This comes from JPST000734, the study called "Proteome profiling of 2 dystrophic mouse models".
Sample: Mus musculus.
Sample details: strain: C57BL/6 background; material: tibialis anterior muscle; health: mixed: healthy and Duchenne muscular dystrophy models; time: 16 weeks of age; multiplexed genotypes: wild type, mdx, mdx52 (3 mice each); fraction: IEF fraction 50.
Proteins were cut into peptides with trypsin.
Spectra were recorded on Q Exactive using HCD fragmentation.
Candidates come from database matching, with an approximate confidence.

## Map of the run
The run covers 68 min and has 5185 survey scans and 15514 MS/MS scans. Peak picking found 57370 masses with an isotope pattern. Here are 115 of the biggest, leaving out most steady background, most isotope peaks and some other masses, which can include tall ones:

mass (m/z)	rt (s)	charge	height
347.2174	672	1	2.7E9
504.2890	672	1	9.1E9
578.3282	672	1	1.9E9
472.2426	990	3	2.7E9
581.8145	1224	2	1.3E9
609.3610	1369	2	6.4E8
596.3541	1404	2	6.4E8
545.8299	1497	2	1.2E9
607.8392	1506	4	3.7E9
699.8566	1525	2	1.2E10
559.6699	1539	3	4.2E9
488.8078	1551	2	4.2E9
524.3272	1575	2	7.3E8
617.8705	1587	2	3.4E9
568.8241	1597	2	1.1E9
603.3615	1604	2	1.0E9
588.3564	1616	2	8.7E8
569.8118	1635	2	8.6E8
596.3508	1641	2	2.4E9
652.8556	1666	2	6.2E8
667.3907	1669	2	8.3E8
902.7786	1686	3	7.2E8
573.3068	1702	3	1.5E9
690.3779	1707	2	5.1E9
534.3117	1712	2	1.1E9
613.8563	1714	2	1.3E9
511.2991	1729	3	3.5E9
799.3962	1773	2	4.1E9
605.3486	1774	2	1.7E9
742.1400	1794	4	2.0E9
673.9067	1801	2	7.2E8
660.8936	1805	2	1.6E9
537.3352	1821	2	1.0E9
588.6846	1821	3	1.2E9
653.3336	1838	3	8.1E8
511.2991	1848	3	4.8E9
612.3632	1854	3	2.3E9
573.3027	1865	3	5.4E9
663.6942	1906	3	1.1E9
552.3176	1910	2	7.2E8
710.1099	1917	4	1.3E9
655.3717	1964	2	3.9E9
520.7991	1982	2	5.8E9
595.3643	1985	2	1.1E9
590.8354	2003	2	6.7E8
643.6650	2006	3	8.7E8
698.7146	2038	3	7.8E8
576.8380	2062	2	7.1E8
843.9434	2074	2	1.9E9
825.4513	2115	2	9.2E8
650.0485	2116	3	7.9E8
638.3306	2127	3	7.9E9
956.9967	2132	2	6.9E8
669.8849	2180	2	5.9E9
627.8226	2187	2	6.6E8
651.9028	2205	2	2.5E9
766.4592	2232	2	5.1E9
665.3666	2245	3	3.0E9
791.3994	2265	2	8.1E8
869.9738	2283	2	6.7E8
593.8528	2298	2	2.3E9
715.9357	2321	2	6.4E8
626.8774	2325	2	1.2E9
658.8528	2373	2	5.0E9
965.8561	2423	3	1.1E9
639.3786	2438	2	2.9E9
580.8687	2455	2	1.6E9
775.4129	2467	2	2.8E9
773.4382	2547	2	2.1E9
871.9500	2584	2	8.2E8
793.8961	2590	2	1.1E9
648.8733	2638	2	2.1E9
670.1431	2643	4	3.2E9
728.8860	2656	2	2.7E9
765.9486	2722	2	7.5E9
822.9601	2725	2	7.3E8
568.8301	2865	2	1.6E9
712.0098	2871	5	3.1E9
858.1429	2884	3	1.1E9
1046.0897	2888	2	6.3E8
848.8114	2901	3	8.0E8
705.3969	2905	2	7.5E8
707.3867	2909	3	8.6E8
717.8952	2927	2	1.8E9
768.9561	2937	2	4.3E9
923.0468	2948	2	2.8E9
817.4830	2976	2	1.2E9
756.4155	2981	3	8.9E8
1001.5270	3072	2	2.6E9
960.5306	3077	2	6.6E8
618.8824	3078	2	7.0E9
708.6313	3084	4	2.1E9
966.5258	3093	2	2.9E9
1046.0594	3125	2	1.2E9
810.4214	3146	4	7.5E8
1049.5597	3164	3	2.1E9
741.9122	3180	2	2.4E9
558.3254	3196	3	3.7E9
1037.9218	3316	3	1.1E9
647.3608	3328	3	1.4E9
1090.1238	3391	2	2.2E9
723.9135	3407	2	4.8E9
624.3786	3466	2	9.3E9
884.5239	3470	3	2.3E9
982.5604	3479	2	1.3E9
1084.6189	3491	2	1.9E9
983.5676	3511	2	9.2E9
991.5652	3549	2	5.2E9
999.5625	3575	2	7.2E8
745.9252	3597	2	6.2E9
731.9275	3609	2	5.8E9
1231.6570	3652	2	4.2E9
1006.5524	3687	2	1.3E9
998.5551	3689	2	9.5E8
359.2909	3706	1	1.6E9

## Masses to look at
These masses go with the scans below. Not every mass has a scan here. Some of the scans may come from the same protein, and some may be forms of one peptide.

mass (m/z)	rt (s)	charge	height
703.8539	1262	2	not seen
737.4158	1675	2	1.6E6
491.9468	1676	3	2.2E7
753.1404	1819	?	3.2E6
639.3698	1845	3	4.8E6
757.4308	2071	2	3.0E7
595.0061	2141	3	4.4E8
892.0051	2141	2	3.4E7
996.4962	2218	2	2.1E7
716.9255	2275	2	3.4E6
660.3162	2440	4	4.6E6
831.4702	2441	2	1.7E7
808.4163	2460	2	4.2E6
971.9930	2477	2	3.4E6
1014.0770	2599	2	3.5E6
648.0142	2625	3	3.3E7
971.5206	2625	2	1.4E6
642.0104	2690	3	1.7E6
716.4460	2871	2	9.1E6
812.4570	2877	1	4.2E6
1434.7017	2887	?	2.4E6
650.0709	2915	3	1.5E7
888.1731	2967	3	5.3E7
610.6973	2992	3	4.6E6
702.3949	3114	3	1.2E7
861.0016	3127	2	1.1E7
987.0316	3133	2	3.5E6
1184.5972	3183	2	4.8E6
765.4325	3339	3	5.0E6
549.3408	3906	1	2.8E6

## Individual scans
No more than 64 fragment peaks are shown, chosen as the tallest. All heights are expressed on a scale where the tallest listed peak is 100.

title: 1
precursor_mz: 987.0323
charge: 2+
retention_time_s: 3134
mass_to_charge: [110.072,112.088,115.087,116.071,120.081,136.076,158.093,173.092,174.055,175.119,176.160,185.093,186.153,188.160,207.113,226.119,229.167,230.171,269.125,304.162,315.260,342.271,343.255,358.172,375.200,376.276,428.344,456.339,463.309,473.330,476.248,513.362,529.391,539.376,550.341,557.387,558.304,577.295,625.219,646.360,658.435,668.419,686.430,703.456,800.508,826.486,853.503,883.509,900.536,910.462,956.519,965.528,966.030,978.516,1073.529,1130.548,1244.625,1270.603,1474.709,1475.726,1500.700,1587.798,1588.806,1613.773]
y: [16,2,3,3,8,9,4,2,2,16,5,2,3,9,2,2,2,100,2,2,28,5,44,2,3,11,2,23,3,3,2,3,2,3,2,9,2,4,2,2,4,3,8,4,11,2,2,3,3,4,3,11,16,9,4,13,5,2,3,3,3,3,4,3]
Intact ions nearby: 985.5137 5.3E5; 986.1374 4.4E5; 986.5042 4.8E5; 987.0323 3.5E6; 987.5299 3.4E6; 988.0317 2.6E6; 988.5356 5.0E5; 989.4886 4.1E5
Peaks accounted for:
112.088 → immonium R-NH3
120.081 → immonium F
136.076 → immonium Y
158.093 → y1-NH3
173.092 → int(TA)
175.119 → y1
230.171 → cleaved tag
304.162 → y2
315.260 → a1
343.255 → b1
358.172 → y3-NH3
375.200 → y3
428.344 → a2
456.339 → b2
476.248 → y4
529.391 → a3
539.376 → b3-H2O
557.387 → b3
577.295 → y5
658.435 → a4
668.419 → b4-H2O
686.430 → b4
910.462 → y8
1073.529 → y9
1130.548 → y10
Match: [+229.1629]-ILTERGYSFVTTAER at M+1
Assignment confidence: 0.90
Other contenders: none close

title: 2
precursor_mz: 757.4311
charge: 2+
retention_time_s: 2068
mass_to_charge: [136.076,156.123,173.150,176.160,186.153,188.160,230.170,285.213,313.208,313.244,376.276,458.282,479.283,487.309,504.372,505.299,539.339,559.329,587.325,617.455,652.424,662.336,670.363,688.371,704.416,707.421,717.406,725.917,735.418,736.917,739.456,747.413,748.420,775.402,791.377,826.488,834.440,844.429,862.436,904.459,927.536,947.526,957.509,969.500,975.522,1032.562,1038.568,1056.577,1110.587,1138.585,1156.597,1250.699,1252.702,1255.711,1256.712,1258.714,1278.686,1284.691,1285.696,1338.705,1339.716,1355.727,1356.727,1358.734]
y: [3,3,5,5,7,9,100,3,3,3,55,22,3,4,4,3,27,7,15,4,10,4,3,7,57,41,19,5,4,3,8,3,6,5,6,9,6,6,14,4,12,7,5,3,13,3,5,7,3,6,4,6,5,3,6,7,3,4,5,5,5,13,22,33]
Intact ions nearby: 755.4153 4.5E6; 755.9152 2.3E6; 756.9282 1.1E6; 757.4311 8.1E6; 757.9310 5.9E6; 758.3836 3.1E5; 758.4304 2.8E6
Peaks accounted for:
136.076 → immonium Y
230.170 → cleaved tag
376.276 → y1
458.282 → b1
539.339 → y2
559.329 → a2
587.325 → b2
652.424 → y3
670.363 → b3-H2O
688.371 → b3
739.456 → y4
747.413 → a4
748.420 → precursor-H2O(2+)
775.402 → b4
826.488 → y5
834.440 → a5
844.429 → b5-H2O
862.436 → b5
927.536 → y6
947.526 → a6
957.509 → b6-H2O
975.522 → b6
1038.568 → y7-H2O
1056.577 → y7
1110.587 → a7
1138.585 → b7
Match: [+229.1629]-K[+100.0160]ETSSLYK[+229.1629]
Assignment confidence: 0.90
Other contenders: none close

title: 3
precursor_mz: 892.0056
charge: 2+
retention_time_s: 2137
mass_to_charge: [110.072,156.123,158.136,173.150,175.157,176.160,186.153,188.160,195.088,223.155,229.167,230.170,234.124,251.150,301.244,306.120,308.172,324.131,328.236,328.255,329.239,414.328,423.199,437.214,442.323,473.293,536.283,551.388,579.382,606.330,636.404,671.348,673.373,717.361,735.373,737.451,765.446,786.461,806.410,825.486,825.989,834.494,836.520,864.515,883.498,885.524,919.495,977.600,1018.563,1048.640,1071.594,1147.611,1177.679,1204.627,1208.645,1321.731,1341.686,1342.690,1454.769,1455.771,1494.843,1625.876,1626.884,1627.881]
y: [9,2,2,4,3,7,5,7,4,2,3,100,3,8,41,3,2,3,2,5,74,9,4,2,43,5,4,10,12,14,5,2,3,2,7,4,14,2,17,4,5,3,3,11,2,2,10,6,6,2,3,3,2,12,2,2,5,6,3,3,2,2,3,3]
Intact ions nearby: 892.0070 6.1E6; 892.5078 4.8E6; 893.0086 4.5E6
Peaks accounted for:
110.072 → immonium H
195.088 → int(HG)
223.155 → int(LH-CO)
230.170 → cleaved tag
251.150 → int(LH)
301.244 → a1
306.120 → int(HGE-H2O)
308.172 → int(LHG)
324.131 → int(HGE)
329.239 → b1
414.328 → a2
423.199 → int(HGEV)
437.214 → int(LHGE)
442.323 → b2
473.293 → int(K[+229.1629]D)
551.388 → a3
579.382 → b3
606.330 → y3
636.404 → b4
671.348 → y10(2+)
673.373 → int(AEK[+229.1629]D)
717.361 → y4-H2O
735.373 → y4
737.451 → a5
765.446 → b5
806.410 → y5
825.486 → b11(2+)
825.989 → b11(2+) isotope
836.520 → a6
864.515 → b6
883.498 → precursor-NH3(2+)
919.495 → y6
977.600 → b7
1018.563 → y7
1048.640 → b8
1147.611 → y8
1177.679 → b9
1204.627 → y9
1341.686 → y10
1342.690 → y10 isotope
1454.769 → y11
1455.771 → y11 isotope
Match: [+229.1629]-VLHGEVIAEK[+229.1629]DD
Assignment confidence: 0.99
Other contenders: none close

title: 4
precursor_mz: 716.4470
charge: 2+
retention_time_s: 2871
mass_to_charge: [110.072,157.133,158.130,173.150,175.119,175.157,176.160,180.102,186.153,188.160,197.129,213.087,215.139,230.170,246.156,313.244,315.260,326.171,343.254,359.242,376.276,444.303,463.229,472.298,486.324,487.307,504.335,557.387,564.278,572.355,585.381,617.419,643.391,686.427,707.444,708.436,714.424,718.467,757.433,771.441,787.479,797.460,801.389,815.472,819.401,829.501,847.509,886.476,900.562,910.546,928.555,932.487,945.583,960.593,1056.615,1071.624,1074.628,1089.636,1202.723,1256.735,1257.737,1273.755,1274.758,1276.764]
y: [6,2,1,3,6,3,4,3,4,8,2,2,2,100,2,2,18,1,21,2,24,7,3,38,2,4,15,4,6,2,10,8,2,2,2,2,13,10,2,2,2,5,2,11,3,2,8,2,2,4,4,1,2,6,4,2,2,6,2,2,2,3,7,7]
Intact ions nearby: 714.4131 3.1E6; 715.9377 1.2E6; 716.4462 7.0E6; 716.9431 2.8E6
Peaks accounted for:
197.129 → int(TL-H2O)
215.139 → int(TL)
230.170 → cleaved tag
315.260 → a1
343.254 → b1
376.276 → y1
444.303 → a2
472.298 → b2
486.324 → y2-H2O
487.307 → y2-NH3
504.335 → y2
557.387 → a3
585.381 → b3
617.419 → y3
686.427 → a4
707.444 → precursor-H2O(2+)
714.424 → b4
718.467 → y4
787.479 → a5
797.460 → b5-H2O
815.472 → b5
829.501 → y5-H2O
847.509 → y5
900.562 → a6
910.546 → b6-H2O
928.555 → b6
960.593 → y6
1056.615 → b7
1071.624 → y7-H2O
1089.636 → y7
Match: [+229.1629]-IEIETLQK[+229.1629]
Assignment confidence: 0.99
Other contenders: none close

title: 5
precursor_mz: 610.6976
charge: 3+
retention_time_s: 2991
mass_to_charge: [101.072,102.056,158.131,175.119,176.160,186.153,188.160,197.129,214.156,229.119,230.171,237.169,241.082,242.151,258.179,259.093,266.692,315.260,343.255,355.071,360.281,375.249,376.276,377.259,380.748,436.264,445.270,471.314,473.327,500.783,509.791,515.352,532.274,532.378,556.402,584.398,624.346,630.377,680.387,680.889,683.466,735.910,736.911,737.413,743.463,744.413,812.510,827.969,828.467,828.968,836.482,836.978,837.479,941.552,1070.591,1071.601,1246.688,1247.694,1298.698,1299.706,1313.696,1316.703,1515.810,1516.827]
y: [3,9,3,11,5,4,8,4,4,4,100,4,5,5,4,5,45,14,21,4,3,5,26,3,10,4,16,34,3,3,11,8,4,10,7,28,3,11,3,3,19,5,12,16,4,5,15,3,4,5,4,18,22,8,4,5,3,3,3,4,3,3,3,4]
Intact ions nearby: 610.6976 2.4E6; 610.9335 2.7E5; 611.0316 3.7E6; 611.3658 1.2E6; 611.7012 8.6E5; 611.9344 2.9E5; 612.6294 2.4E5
Peaks accounted for:
101.072 → immonium Q
102.056 → immonium E
230.171 → cleaved tag
258.179 → y2-NH3(2+)
266.692 → y2(2+)
315.260 → a1
343.255 → b1
376.276 → y1
380.748 → y3(2+)
436.264 → y4-H2O(2+)
445.270 → y4(2+)
471.314 → b2
500.783 → y5-H2O(2+)
509.791 → y5(2+)
515.352 → y2-NH3
532.378 → y2
680.387 → y8(2+)
680.889 → y8(2+) isotope
735.910 → y9-NH3(2+)
743.463 → y3-NH3
744.413 → y9(2+)
812.510 → b5
941.552 → b6
1070.591 → b7
1071.601 → b7 isotope
1298.698 → b8
1299.706 → b8 isotope
Match: [+229.1629]-LQVELEEK[+100.0160]RK[+229.1629]
Assignment confidence: 0.90
Other contenders: none close

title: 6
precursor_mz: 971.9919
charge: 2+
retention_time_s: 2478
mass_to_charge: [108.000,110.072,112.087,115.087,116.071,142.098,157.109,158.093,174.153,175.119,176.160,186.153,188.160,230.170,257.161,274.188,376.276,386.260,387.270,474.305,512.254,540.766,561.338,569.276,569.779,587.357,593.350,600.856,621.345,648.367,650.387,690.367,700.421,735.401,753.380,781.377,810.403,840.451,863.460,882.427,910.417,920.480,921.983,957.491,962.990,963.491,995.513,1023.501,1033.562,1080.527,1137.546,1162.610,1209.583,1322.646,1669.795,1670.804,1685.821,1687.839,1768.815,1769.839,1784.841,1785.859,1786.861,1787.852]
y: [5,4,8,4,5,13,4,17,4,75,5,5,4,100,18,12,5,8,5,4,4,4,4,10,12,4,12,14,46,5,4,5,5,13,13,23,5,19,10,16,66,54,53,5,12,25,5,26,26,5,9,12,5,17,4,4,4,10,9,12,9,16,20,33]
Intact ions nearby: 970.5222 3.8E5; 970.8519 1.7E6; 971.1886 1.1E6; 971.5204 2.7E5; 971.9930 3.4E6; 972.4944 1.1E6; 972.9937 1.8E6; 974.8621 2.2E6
Peaks accounted for:
112.087 → immonium R-NH3
157.109 → y1-H2O
158.093 → y1-NH3
175.119 → y1
230.170 → cleaved tag
257.161 → y2-NH3
274.188 → y2
387.270 → y3
474.305 → y4
561.338 → y5
569.276 → b7(2+)
569.779 → b7(2+) isotope
593.350 → a2
621.345 → b2
648.367 → y6
735.401 → y7
753.380 → a3
781.377 → b3
863.460 → y9
882.427 → a4
910.417 → b4
920.480 → y10
962.990 → precursor-H2O(2+)
963.491 → precursor-H2O(2+) isotope
995.513 → a5
1023.501 → b5
1033.562 → y11
1080.527 → b6
1137.546 → b7
1162.610 → y12
1322.646 → y13
1669.795 → b13
1670.804 → b13 isotope
Match: [+229.1629]-YK[+100.0160]C[+57.0215]EIGGASSSSIVR
Assignment confidence: 0.90
Other contenders: none close

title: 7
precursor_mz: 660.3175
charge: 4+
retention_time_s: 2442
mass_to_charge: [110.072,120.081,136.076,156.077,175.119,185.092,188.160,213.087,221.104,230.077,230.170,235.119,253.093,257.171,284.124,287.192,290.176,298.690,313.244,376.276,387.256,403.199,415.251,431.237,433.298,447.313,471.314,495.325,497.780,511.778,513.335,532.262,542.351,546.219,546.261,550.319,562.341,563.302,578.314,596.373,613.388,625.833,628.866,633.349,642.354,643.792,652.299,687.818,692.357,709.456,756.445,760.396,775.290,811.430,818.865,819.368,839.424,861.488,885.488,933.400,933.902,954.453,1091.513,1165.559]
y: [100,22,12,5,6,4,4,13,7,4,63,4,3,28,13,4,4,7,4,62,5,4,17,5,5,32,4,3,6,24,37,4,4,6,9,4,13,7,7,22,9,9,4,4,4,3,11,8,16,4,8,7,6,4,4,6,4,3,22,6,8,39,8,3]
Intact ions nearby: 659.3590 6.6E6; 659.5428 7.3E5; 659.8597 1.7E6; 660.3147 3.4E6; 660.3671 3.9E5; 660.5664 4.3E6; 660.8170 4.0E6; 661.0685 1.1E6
Peaks accounted for:
110.072 → immonium H
120.081 → immonium F
136.076 → immonium Y
185.092 → int(PD-CO)
213.087 → int(PD)
230.077 → int(DN)
230.170 → cleaved tag
235.119 → int(HP)
253.093 → int(DH)
257.171 → y2(2+)
284.124 → int(PDA)
287.192 → b1
376.276 → y1
387.256 → a2
415.251 → b2
495.325 → y2-H2O
513.335 → y2
546.219 → int(PDAFD)
546.261 → b7(2+)
550.319 → a3
578.314 → b3
596.373 → y3-CH4SO
643.792 → b9-NH3(2+)
652.299 → b9(2+)
687.818 → b10(2+)
692.357 → b4
709.456 → y4-CH4SO
811.430 → a5
818.865 → b12(2+)
819.368 → b12(2+) isotope
839.424 → b5
933.400 → b14(2+)
933.902 → b14(2+) isotope
954.453 → b6
1091.513 → b7
Match: [+229.1629]-GQYNFDHPDAFDNDLM[+15.9949]HK[+229.1629]
Assignment confidence: 0.99
Other contenders: none close

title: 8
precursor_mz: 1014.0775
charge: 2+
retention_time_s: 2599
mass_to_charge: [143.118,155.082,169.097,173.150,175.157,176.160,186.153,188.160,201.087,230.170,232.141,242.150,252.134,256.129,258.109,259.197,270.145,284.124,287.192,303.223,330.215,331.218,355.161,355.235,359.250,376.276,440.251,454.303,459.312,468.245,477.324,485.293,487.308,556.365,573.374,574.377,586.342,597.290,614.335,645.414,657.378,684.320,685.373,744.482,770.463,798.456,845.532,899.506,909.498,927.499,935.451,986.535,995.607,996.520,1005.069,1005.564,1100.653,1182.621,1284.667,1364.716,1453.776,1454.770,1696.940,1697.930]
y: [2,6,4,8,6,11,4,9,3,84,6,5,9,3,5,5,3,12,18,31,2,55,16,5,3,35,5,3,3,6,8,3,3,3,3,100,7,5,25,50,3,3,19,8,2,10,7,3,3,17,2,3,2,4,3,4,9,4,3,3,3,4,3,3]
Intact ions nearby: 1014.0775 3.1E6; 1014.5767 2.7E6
Peaks accounted for:
155.082 → int(PG)
169.097 → int(PA)
201.087 → int(EA)
230.170 → cleaved tag
252.134 → int(PAT-H2O)
256.129 → int(SPA)
258.109 → int(GEA)
270.145 → int(PAT)
284.124 → int(PGE)
303.223 → a1
331.218 → b1
355.161 → int(PGEA)
359.250 → y1-NH3
376.276 → y1
440.251 → int(PATVA)
459.312 → y2-H2O
468.245 → int(PGEAL)
477.324 → y2
485.293 → b3
556.365 → y3-H2O
574.377 → y3
586.342 → a4
597.290 → int(PGEALE)
614.335 → b4
645.414 → y4
657.378 → a5
685.373 → b5
744.482 → y5
770.463 → a6
798.456 → b6
845.532 → y6
899.506 → a7
909.498 → b7-H2O
927.499 → b7
995.607 → y8-H2O
996.520 → b8-H2O
1005.069 → precursor-H2O(2+)
1005.564 → precursor-NH3(2+)
1100.653 → y9
1182.621 → b10
1364.716 → b12-H2O
1453.776 → b13
1454.770 → b13 isotope
1696.940 → y15
1697.930 → y15 isotope
Match: [+229.1629]-TPGEALESPATVAPTK[+229.1629]
Assignment confidence: 0.99
Other contenders: none close

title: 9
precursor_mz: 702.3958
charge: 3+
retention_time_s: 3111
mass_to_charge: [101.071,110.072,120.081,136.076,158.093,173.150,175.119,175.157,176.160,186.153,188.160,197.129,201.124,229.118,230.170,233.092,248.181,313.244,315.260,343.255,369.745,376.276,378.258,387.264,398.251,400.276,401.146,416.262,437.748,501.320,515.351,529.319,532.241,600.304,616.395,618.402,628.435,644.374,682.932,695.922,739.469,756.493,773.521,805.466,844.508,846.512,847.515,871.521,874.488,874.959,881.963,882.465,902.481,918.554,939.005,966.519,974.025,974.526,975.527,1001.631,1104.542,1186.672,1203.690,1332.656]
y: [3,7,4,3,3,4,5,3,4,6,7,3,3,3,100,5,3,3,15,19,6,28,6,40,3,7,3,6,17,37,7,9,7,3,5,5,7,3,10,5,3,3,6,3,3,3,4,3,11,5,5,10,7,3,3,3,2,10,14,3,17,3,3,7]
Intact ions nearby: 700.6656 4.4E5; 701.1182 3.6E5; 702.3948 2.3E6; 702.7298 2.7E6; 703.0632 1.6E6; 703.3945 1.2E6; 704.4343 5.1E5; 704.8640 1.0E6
Peaks accounted for:
101.071 → immonium Q
136.076 → immonium Y
201.124 → int(IS)
229.118 → int(DL)
230.170 → cleaved tag
315.260 → a1
343.255 → b1
376.276 → y1
387.264 → y4(2+)
398.251 → int(QLR)
400.276 → b2
501.320 → y6(2+)
515.351 → y2-NH3
529.319 → b3
628.435 → y3-NH3
756.493 → y4-NH3
773.521 → y4
871.521 → y5-NH3
874.488 → a6
881.963 → y13(2+)
882.465 → y13(2+) isotope
902.481 → b6
1001.631 → y6
1104.542 → b8
1186.672 → y8-NH3
1203.690 → y8
1332.656 → b10
Match: [+229.1629]-IGED[-18.0106]YISDLDQLRK[+229.1629]
Assignment confidence: 0.85
Other contenders: none close

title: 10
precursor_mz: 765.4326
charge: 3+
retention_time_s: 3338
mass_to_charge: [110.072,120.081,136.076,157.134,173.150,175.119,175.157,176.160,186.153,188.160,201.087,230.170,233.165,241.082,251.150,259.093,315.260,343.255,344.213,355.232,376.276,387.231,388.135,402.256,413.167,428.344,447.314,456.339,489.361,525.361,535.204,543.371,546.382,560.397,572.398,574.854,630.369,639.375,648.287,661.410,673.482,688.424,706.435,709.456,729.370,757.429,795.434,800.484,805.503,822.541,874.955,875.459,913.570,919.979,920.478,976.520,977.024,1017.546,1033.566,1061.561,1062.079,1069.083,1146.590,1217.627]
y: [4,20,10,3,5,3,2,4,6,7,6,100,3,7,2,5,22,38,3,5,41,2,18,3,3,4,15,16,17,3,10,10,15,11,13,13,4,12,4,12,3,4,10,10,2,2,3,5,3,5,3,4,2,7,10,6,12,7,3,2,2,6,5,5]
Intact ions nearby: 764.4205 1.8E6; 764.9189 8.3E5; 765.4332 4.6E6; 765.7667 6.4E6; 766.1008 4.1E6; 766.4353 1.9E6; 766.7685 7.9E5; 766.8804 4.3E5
Peaks accounted for:
120.081 → immonium F
136.076 → immonium Y
201.087 → int(EA)
230.170 → cleaved tag
315.260 → a1
343.255 → b1
376.276 → y1
428.344 → a2
447.314 → y2
456.339 → b2
525.361 → b3-H2O
543.371 → b3
546.382 → y3
574.854 → y8(2+)
630.369 → y9-H2O(2+)
639.375 → y9(2+)
661.410 → y4
688.424 → b4-H2O
706.435 → b4
800.484 → y5-NH3
805.503 → b5
874.955 → b13(2+)
875.459 → b13(2+) isotope
913.570 → y6-NH3
919.979 → y14(2+)
920.478 → y14(2+) isotope
976.520 → y15(2+)
977.024 → y15(2+) isotope
1017.546 → b7
1146.590 → b8
1217.627 → b9
Match: [+229.1629]-LLSYVDD[-18.0106]EAFIRDVAK[+229.1629]
Assignment confidence: 0.45
Other contenders: [+229.1629]-LLSYVD[-18.0106]DEAFIRDVAK[+229.1629] - 0.45

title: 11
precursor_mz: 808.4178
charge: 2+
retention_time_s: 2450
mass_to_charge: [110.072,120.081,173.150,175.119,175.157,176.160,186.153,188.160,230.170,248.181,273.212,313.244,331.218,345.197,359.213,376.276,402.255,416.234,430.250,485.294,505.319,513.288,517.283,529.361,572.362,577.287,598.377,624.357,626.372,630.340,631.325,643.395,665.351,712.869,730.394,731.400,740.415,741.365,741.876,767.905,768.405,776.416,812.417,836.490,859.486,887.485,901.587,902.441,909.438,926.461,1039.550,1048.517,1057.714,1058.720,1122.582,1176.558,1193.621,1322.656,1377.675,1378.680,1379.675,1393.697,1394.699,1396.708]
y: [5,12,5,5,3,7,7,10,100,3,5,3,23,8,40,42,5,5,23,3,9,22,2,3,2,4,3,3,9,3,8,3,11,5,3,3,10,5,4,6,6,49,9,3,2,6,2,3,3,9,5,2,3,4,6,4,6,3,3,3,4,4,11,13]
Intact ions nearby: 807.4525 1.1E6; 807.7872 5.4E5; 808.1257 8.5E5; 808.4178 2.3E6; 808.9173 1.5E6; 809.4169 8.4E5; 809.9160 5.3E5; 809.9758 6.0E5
Peaks accounted for:
120.081 → immonium F
230.170 → cleaved tag
331.218 → a1
359.213 → b1
376.276 → y1
402.255 → a2
430.250 → b2
505.319 → y2
513.288 → b3-CH4SO
577.287 → b3
626.372 → b4-CH4SO
665.351 → y3
740.415 → b5-CH4SO
776.416 → precursor-CH4SO(2+)
812.417 → y4
887.485 → b6-CH4SO
909.438 → y5-NH3
926.461 → y5
1039.550 → y6
1122.582 → y7-CH4SO
1176.558 → b8-CH4SO
1193.621 → y8-CH4SO
Match: [+229.1629]-EAM[+15.9949]LNFC[+57.0215]EK[+229.1629]
Assignment confidence: 0.99
Other contenders: none close

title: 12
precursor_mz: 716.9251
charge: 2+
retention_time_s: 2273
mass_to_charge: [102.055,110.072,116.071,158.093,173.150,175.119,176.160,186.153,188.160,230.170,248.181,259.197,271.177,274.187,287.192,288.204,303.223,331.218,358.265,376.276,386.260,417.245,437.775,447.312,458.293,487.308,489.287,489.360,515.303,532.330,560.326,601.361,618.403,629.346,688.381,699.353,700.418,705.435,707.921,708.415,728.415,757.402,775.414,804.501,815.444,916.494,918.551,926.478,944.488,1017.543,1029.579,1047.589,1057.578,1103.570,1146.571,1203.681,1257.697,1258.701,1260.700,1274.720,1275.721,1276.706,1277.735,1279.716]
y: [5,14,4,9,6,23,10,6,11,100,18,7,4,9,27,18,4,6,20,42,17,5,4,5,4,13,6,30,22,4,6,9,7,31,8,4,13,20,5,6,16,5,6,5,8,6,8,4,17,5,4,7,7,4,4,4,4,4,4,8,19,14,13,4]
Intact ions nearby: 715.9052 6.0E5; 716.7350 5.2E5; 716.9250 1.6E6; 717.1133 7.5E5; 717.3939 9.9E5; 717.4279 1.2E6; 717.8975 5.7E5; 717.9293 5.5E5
Peaks accounted for:
102.055 → immonium E
230.170 → cleaved tag
259.197 → a1
287.192 → b1
358.265 → a2
376.276 → y1
386.260 → b2
487.308 → a3
489.360 → y2
515.303 → b3
618.403 → y3
629.346 → b4
700.418 → a5
705.435 → y4
707.921 → precursor-H2O(2+)
708.415 → precursor-NH3(2+)
728.415 → b5
804.501 → y5
815.444 → b6
916.494 → a7
918.551 → y6
926.478 → b7-H2O
944.488 → b7
1029.579 → y7-H2O
1047.589 → y7
1057.578 → b8
Match: [+229.1629]-GVENVSELK[+229.1629]
Assignment confidence: 0.99
Other contenders: none close

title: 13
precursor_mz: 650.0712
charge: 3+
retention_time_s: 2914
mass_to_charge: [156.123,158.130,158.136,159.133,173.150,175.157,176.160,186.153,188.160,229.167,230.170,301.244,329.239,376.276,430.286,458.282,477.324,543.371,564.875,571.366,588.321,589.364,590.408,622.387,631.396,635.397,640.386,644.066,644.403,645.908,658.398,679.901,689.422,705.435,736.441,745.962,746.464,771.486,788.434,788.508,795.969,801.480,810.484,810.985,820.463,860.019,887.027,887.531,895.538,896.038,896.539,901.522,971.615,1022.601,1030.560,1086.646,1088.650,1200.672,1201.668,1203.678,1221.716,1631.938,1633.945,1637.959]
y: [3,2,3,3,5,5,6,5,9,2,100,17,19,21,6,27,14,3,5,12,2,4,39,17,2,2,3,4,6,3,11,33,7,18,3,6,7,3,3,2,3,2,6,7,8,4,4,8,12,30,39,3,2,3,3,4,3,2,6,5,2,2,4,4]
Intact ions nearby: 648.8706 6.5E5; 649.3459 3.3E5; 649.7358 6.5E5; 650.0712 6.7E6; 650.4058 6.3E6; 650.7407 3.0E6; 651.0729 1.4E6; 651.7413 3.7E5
Peaks accounted for:
230.170 → cleaved tag
301.244 → a1
329.239 → b1
376.276 → y1
430.286 → a2
458.282 → b2
477.324 → y2
543.371 → a3
564.875 → b6(2+)
571.366 → b3
588.321 → int(K[+229.1629]DD)
589.364 → y6(2+)
590.408 → y3
622.387 → b7(2+)
640.386 → b4-H2O
644.066 → precursor-H2O(3+)
644.403 → precursor-H2O(3+) isotope
645.908 → y7(2+)
658.398 → b4
679.901 → b8(2+)
689.422 → y8(2+)
705.435 → y4
736.441 → b9(2+)
745.962 → y9(2+)
746.464 → y9(2+) isotope
771.486 → b5
801.480 → y10-H2O(2+)
810.484 → y10(2+)
810.985 → y10(2+) isotope
820.463 → y5
Match: [+229.1629]-VELSLK[+229.1629]DDLTK[+229.1629]
Assignment confidence: 0.99
Other contenders: none close

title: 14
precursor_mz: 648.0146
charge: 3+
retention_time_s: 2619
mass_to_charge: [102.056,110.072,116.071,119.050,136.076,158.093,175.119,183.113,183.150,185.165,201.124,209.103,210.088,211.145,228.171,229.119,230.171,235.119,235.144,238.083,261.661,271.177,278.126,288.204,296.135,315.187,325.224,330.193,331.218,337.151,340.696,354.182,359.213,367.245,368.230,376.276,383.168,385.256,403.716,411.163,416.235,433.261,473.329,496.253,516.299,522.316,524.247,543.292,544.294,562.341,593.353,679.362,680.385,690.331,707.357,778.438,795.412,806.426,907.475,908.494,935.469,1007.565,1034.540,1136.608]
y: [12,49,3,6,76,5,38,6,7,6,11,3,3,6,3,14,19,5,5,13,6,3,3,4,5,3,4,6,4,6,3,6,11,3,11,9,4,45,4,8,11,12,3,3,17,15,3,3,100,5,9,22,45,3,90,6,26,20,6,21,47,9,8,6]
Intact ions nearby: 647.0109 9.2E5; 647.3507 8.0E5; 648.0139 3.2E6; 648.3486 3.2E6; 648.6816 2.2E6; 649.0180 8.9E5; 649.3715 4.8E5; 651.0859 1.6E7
Peaks accounted for:
102.056 → immonium E
110.072 → immonium H
136.076 → immonium Y
158.093 → y1-NH3
175.119 → y1
183.150 → int(PL-CO)
201.124 → int(VE-CO)
209.103 → int(AH)
211.145 → int(PL)
229.119 → int(VE)
230.171 → cleaved tag
235.119 → int(HP)
261.661 → y4(2+)
271.177 → y2-NH3
278.126 → int(SAH-H2O)
288.204 → y2
296.135 → int(SAH)
331.218 → a1
340.696 → y6(2+)
359.213 → b1
367.245 → y3-H2O
368.230 → y3-NH3
385.256 → y3
411.163 → int(DSAH)
416.235 → b2
516.299 → a3
522.316 → y4
544.294 → b3
593.353 → y5
679.362 → a4
680.385 → y6
690.331 → b4-NH3
707.357 → b4
795.412 → y7
806.426 → b5
907.475 → a6
908.494 → y8
935.469 → b6
1007.565 → y9
1034.540 → b7
1136.608 → y10
Match: [+229.1629]-EGQYVEVLDSAHPLR
Assignment confidence: 0.99
Other contenders: none close

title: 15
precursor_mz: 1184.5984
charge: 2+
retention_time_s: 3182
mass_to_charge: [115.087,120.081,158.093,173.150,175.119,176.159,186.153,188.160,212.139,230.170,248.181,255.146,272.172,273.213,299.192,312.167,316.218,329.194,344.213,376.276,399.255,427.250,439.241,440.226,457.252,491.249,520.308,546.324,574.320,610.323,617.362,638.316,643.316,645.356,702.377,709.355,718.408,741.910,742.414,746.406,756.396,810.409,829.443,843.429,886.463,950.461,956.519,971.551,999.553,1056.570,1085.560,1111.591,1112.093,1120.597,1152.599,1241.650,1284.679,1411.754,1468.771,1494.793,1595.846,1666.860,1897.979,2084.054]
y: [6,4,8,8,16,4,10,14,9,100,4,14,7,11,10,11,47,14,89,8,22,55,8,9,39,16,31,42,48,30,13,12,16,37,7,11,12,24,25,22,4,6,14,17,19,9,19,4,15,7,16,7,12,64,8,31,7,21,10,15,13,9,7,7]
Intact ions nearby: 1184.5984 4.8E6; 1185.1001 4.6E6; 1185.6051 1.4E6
Peaks accounted for:
120.081 → immonium F
158.093 → y1-NH3
175.119 → y1
230.170 → cleaved tag
255.146 → y2-NH3
272.172 → y2
312.167 → y3-NH3
316.218 → a1
329.194 → y3
344.213 → b1
427.250 → b2-CH4SO
439.241 → y4-H2O
440.226 → y4-NH3
457.252 → y4
491.249 → b2
574.320 → b3-CH4SO
610.323 → a3
638.316 → b3
643.316 → y6
645.356 → b4-CH4SO
709.355 → b4
746.406 → b5-CH4SO
756.396 → y7
810.409 → b5
843.429 → y8
950.461 → b7-CH4SO
956.519 → y9
1085.560 → y10
1152.599 → precursor-CH4SO(2+)
1241.650 → y12
1411.754 → y14
1494.793 → y15-CH4SO
1595.846 → y16-CH4SO
Match: [+229.1629]-NM[+15.9949]FATM[+15.9949]GIGVEISLGEQGPR
Assignment confidence: 0.99
Other contenders: none close

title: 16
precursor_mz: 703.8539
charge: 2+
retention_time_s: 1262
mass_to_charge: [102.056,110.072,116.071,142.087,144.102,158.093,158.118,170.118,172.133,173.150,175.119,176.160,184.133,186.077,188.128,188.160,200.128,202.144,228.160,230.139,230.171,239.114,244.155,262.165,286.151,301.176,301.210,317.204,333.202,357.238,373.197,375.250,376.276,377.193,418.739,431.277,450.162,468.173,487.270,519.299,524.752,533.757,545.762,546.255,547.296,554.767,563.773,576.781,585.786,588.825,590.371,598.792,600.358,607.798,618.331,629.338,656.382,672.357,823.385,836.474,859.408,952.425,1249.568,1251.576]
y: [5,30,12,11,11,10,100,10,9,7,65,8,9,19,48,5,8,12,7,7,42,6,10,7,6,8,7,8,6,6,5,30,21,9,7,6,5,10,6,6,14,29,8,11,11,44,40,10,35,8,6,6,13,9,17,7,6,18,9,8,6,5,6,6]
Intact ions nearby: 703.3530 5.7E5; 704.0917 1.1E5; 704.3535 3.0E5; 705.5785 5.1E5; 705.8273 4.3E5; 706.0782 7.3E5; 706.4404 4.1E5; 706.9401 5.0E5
Peaks accounted for:
102.056 → immonium E
158.093 → y1-NH3
175.119 → y1
230.171 → cleaved tag
286.151 → y2-H2O
317.204 → b1
519.299 → a3
547.296 → b3
618.331 → b4
859.408 → y7
Match: [+229.1629]-STEAPC[+57.0215]VQER at M+1
Assignment confidence: 0.55
Other contenders: none close

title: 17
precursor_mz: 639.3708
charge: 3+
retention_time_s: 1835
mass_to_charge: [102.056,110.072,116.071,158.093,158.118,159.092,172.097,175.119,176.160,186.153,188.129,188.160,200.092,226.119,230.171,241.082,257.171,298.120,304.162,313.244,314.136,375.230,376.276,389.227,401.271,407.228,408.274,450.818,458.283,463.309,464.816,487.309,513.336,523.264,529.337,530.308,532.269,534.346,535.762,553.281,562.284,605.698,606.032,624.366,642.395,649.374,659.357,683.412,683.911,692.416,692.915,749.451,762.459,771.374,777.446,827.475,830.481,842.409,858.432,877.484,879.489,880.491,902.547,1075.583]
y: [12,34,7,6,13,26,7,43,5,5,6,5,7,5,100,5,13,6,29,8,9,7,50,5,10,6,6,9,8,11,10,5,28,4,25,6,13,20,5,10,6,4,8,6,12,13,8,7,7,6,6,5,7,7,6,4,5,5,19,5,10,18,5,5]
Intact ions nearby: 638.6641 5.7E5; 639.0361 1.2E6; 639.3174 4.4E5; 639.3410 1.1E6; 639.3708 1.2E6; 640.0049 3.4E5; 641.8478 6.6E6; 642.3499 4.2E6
Peaks accounted for:
102.056 → immonium E
158.093 → y1-NH3
175.119 → y1
230.171 → cleaved tag
304.162 → y2
408.274 → b2(2+)
458.283 → b1
464.816 → b3(2+)
529.337 → b4(2+)
532.269 → y4
683.412 → b7-H2O(2+)
683.911 → b7-H2O(2+) isotope
692.416 → b7(2+)
692.915 → b7(2+) isotope
858.432 → y7
Match: [+229.1629]-K[+100.0160]K[+229.1629]LEPQTVEER at M+1
Assignment confidence: 0.90
Other contenders: none close

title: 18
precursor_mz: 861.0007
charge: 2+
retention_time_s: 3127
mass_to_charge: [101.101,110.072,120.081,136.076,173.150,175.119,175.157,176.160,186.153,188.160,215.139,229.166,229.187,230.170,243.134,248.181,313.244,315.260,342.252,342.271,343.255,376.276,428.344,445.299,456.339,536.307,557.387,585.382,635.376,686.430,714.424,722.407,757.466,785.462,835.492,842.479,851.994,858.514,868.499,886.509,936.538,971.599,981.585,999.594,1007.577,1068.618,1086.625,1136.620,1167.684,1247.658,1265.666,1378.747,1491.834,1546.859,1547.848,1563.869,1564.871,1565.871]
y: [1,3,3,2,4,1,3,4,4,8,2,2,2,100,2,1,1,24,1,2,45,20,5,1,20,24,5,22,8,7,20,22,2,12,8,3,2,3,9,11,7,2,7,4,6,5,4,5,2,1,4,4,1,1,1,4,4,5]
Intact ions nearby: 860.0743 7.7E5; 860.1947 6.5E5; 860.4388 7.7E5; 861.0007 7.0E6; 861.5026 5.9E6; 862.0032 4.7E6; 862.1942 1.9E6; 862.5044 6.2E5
Peaks accounted for:
215.139 → int(TI)
230.170 → cleaved tag
243.134 → int(LE)
315.260 → a1
343.255 → b1
376.276 → y1
428.344 → a2
456.339 → b2
536.307 → y2
557.387 → a3
585.382 → b3
635.376 → y3
686.430 → a4
714.424 → b4
722.407 → y4
757.466 → a5
785.462 → b5
835.492 → y5
851.994 → precursor-H2O(2+)
858.514 → a6
868.499 → b6-H2O
886.509 → b6
936.538 → y6
971.599 → a7
981.585 → b7-H2O
999.594 → b7
1007.577 → y7
1068.618 → b8-H2O
1086.625 → b8
1136.620 → y8
1167.684 → b9-H2O
1247.658 → y9-H2O
1265.666 → y9
1378.747 → y10
Match: [+229.1629]-LLEEATISVC[+57.0215]K[+229.1629]
Assignment confidence: 0.99
Other contenders: none close

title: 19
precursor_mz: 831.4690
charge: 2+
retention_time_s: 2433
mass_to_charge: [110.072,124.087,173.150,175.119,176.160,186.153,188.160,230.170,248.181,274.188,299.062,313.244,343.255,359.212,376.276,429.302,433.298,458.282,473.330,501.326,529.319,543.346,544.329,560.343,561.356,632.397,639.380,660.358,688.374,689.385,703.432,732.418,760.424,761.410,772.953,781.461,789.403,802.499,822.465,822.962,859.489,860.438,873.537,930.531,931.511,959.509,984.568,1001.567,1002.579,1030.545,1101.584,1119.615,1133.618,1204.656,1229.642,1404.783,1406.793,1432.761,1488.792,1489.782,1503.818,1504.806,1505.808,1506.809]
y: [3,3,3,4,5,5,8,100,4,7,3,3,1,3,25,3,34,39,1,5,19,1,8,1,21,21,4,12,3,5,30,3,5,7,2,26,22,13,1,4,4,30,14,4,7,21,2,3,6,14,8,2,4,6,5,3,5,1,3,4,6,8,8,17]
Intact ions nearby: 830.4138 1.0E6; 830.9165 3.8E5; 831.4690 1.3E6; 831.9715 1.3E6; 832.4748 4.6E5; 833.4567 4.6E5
Peaks accounted for:
230.170 → cleaved tag
376.276 → y1
433.298 → y2
458.282 → b1
501.326 → a2
529.319 → b2
543.346 → y3-H2O
544.329 → y3-NH3
561.356 → y3
632.397 → y4
660.358 → b3
703.432 → y5
761.410 → a4
789.403 → b4
802.499 → y6
822.465 → precursor-H2O(2+)
822.962 → precursor-NH3(2+)
860.438 → b5
873.537 → y7
931.511 → a6
959.509 → b6
984.568 → y8-H2O
1002.579 → y8
1030.545 → b7
1101.584 → b8
1133.618 → y9
1204.656 → y10
1229.642 → b9
Match: [+229.1629]-K[+100.0160]AMEAVAAQGK[+229.1629]
Assignment confidence: 0.90
Other contenders: none close

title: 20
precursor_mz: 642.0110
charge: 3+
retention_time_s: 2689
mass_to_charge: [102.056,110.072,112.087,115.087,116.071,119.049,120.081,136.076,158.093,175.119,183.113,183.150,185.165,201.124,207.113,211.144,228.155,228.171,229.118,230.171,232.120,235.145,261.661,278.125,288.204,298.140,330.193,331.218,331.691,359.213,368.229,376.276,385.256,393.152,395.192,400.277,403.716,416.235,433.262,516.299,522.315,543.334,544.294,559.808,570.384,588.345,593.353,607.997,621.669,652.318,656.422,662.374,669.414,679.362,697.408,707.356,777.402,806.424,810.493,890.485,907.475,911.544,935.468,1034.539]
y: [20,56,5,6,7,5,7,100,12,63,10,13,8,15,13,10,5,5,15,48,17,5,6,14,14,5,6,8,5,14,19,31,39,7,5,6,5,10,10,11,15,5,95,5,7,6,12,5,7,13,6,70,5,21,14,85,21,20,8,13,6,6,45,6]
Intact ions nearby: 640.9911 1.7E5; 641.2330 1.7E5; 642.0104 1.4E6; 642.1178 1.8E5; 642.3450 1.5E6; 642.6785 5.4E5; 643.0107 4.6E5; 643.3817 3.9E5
Against scan 14, the neutral mass is about 18.01 Da lighter. The peaks in common include that scan's b6, b7, y1, y2, y3, y4, y4(2+) and y5. Moved by the same mass, divided by the ion's charge: that scan's y6 to 662.374, y6(2+) to 331.691, y7 to 777.402, y8 to 890.485.
Peaks accounted for:
102.056 → immonium E
110.072 → immonium H
112.087 → immonium R-NH3
136.076 → immonium Y
158.093 → y1-NH3
175.119 → y1
183.150 → int(PL-CO)
201.124 → int(VE-CO)
211.144 → int(PL)
229.118 → int(VE)
230.171 → cleaved tag
261.661 → y4(2+)
278.125 → int(S[-18.0106]AH)
288.204 → y2
298.140 → int(LDS[-18.0106])
331.218 → a1
331.691 → y6(2+)
359.213 → b1
368.229 → y3-NH3
385.256 → y3
393.152 → int(DS[-18.0106]AH)
416.235 → b2
516.299 → a3
522.315 → y4
544.294 → b3
559.808 → y10(2+)
593.353 → y5
662.374 → y6
679.362 → a4
707.356 → b4
777.402 → y7
806.424 → b5
890.485 → y8
907.475 → a6
935.468 → b6
1034.539 → b7
Match: [+229.1629]-EGQYVEVLDS[-18.0106]AHPLR
Assignment confidence: 0.90
Other contenders: none close

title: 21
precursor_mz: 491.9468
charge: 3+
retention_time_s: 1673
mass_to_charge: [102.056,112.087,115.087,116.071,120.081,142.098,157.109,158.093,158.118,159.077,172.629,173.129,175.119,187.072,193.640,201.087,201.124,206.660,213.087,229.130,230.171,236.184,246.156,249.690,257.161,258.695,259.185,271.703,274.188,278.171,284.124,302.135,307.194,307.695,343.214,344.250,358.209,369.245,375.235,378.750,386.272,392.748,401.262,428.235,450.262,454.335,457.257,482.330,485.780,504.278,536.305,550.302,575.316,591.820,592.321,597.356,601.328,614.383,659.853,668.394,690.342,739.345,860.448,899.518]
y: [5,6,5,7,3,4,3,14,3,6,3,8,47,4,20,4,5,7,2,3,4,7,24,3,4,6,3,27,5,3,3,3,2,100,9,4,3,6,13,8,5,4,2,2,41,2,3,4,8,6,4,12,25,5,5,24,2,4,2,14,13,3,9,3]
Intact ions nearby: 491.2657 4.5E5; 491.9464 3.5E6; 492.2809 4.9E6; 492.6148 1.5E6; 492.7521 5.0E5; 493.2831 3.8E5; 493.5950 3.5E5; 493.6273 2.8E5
Peaks accounted for:
102.056 → immonium E
112.087 → immonium R-NH3
157.109 → y1-H2O
158.093 → y1-NH3
159.077 → int(DA-CO)
173.129 → int(TV-CO)
175.119 → y1
187.072 → int(DA)
193.640 → b1(2+)
201.087 → int(AE)
201.124 → int(TV)
230.171 → cleaved tag
257.161 → y2-NH3
274.188 → y2
284.124 → int(AET-H2O)
302.135 → int(AET)
307.695 → b3(2+)
343.214 → b4(2+)
358.209 → y3-NH3
375.235 → y3
386.272 → b1
392.748 → b5(2+)
450.262 → b6(2+)
482.330 → b2-NH3
485.780 → b7(2+)
504.278 → y4
550.302 → b8(2+)
575.316 → y5
591.820 → b9-H2O(2+)
592.321 → b9-H2O(2+) isotope
597.356 → b3-NH3
614.383 → b3
668.394 → b4-NH3
690.342 → y6
860.448 → y8
899.518 → b6
Match: [+229.1629]-RIDAVDAETVR
Assignment confidence: 0.99
Other contenders: none close

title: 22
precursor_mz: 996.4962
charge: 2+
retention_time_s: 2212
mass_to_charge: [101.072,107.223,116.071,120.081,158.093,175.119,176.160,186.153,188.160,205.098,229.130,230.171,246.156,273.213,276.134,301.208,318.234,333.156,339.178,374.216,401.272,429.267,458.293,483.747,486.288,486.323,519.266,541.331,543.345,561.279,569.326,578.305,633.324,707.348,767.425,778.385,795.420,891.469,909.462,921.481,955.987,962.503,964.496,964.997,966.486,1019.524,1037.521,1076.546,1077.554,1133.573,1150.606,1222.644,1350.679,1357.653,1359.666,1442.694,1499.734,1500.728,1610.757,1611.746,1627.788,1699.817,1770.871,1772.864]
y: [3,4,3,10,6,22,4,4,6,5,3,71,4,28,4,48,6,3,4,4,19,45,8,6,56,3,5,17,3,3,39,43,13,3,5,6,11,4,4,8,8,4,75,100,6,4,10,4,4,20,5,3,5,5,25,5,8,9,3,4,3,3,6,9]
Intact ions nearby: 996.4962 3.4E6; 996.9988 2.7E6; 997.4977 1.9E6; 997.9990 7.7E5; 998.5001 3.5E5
Peaks accounted for:
101.072 → immonium Q
120.081 → immonium F
158.093 → y1-NH3
175.119 → y1
205.098 → int(GF)
229.130 → y2-NH3
230.171 → cleaved tag
246.156 → y2
273.213 → a1
276.134 → int(FQ)
301.208 → b1
333.156 → int(GFQ)
374.216 → y3
401.272 → a2
429.267 → b2
458.293 → a3
486.288 → b3
561.279 → y5-NH3
569.326 → b4-CH4SO
578.305 → y5
633.324 → b4
707.348 → y6
778.385 → y7
795.420 → b6-CH4SO
891.469 → y8
909.462 → b8-CH4SO
962.503 → y9
964.496 → precursor-CH4SO(2+)
964.997 → precursor-CH4SO(2+) isotope
966.486 → b9-CH4SO
1019.524 → y10
1037.521 → b10-CH4SO
1076.546 → y11
1077.554 → y11 isotope
1133.573 → y12
1150.606 → b11-CH4SO
1350.679 → b13-CH4SO
1359.666 → y14
1499.734 → y16-CH4SO
1500.728 → y16-CH4SO isotope
1627.788 → y17-CH4SO
Match: [+229.1629]-AQGM[+15.9949]PEGGGALAEGFQAR
Assignment confidence: 0.99
Other contenders: none close

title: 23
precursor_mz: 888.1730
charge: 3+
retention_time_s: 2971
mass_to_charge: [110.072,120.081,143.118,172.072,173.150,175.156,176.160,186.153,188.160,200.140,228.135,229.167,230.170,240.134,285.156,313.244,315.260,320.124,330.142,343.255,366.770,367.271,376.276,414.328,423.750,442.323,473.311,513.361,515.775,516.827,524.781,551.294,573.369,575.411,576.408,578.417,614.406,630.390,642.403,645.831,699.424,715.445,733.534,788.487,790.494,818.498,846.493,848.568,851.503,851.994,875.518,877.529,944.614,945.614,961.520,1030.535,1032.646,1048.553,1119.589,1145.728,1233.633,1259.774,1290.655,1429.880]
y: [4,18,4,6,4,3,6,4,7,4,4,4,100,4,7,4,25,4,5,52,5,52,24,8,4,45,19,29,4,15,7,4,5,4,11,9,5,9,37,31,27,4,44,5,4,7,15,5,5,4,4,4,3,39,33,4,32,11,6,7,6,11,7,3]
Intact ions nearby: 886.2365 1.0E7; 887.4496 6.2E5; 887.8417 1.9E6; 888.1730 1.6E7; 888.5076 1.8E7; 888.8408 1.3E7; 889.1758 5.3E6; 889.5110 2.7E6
Peaks accounted for:
120.081 → immonium F
172.072 → int(NG)
200.140 → int(IN-CO)
228.135 → int(IN)
230.170 → cleaved tag
285.156 → int(NGI)
315.260 → a1
320.124 → int(GFD)
330.142 → int(SANG)
343.255 → b1
367.271 → y2(2+)
376.276 → y1
414.328 → a2
442.323 → b2
473.311 → y4(2+)
513.361 → b3
516.827 → y5(2+)
573.369 → y6(2+)
614.406 → a4
630.390 → y7(2+)
642.403 → b4
699.424 → b5
715.445 → y9(2+)
733.534 → y2
818.498 → a6
846.493 → b6
848.568 → y3
851.503 → y12(2+)
945.614 → y4
961.520 → b7
1030.535 → b8-H2O
1032.646 → y5
1048.553 → b8
1119.589 → b9
1145.728 → y6
1233.633 → b10
1259.774 → y7
1290.655 → b11
1429.880 → y9
Match: [+229.1629]-LVAEGFDSANGINISPDK[+229.1629]K[+229.1629]
Assignment confidence: 0.99
Other contenders: none close

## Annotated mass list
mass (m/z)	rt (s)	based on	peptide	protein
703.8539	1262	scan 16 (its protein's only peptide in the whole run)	[+229.1629]-STEAPC[+57.0215]VQER at M+1 (uncertain)	Alpk3, if the peptide is right (rests on one peptide)
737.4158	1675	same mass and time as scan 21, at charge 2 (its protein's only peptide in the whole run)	[+229.1629]-RIDAVDAETVR	Pmpcb (rests on one peptide)
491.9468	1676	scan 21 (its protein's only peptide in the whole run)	[+229.1629]-RIDAVDAETVR	Pmpcb (rests on one peptide)
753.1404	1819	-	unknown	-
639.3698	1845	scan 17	[+229.1629]-K[+100.0160]K[+229.1629]LEPQTVEER at M+1	Obscn
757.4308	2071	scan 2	[+229.1629]-K[+100.0160]ETSSLYK[+229.1629]	Nipsnap2
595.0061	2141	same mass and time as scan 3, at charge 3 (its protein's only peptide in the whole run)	[+229.1629]-VLHGEVIAEK[+229.1629]DD	Hacd1 (rests on one peptide)
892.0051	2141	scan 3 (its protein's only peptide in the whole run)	[+229.1629]-VLHGEVIAEK[+229.1629]DD	Hacd1 (rests on one peptide)
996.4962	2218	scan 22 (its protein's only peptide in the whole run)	[+229.1629]-AQGM[+15.9949]PEGGGALAEGFQAR	Mfn1 (rests on one peptide)
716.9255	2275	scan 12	[+229.1629]-GVENVSELK[+229.1629]	Pygm
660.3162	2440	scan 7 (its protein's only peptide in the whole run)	[+229.1629]-GQYNFDHPDAFDNDLM[+15.9949]HK[+229.1629]	Uck1 (rests on one peptide)
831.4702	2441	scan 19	[+229.1629]-K[+100.0160]AMEAVAAQGK[+229.1629]	Pgam2 (or a close relative)
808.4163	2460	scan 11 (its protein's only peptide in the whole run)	[+229.1629]-EAM[+15.9949]LNFC[+57.0215]EK[+229.1629]	Lmod1 (rests on one peptide)
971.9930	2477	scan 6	[+229.1629]-YK[+100.0160]C[+57.0215]EIGGASSSSIVR	Obscn
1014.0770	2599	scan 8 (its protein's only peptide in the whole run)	[+229.1629]-TPGEALESPATVAPTK[+229.1629]	Alpk3 (rests on one peptide)
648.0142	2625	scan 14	[+229.1629]-EGQYVEVLDSAHPLR	Obscn
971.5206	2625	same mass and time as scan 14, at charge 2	[+229.1629]-EGQYVEVLDSAHPLR	Obscn
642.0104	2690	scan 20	[+229.1629]-EGQYVEVLDS[-18.0106]AHPLR	Obscn
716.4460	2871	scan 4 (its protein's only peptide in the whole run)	[+229.1629]-IEIETLQK[+229.1629]	Dnajc1 (rests on one peptide)
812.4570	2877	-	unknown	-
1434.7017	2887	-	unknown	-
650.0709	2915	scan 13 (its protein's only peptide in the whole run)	[+229.1629]-VELSLK[+229.1629]DDLTK[+229.1629]	Filip1 (rests on one peptide)
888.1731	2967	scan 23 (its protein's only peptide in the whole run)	[+229.1629]-LVAEGFDSANGINISPDK[+229.1629]K[+229.1629]	Pon2 (rests on one peptide)
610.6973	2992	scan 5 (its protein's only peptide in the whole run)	[+229.1629]-LQVELEEK[+100.0160]RK[+229.1629]	Ep400 (rests on one peptide)
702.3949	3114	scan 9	[+229.1629]-IGED[-18.0106]YISDLDQLRK[+229.1629]	Pygm
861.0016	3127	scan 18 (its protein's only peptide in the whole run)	[+229.1629]-LLEEATISVC[+57.0215]K[+229.1629]	Dym (rests on one peptide)
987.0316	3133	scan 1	[+229.1629]-ILTERGYSFVTTAER at M+1	Acta1 (or a close relative)
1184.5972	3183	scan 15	[+229.1629]-NM[+15.9949]FATM[+15.9949]GIGVEISLGEQGPR	Obscn
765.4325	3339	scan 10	[+229.1629]-LLSYVDD[-18.0106]EAFIRDVAK[+229.1629] (site uncertain)	Pygm
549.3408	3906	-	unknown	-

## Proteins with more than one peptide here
- Scans 6, 14, 15, 17 and 20: 4 peptides of Obscurin (Obscn, A2AAJ9). These scans cover residues 2425-2435, 3597-3611, 6026-6045 and 6574-6588 of its 8886 residues.
- Scans 9, 10 and 12: 3 peptides of Glycogen phosphorylase, muscle form (Pygm, Q9WUB3). These scans cover residues 21-29 and 508-537 of its 842 residues.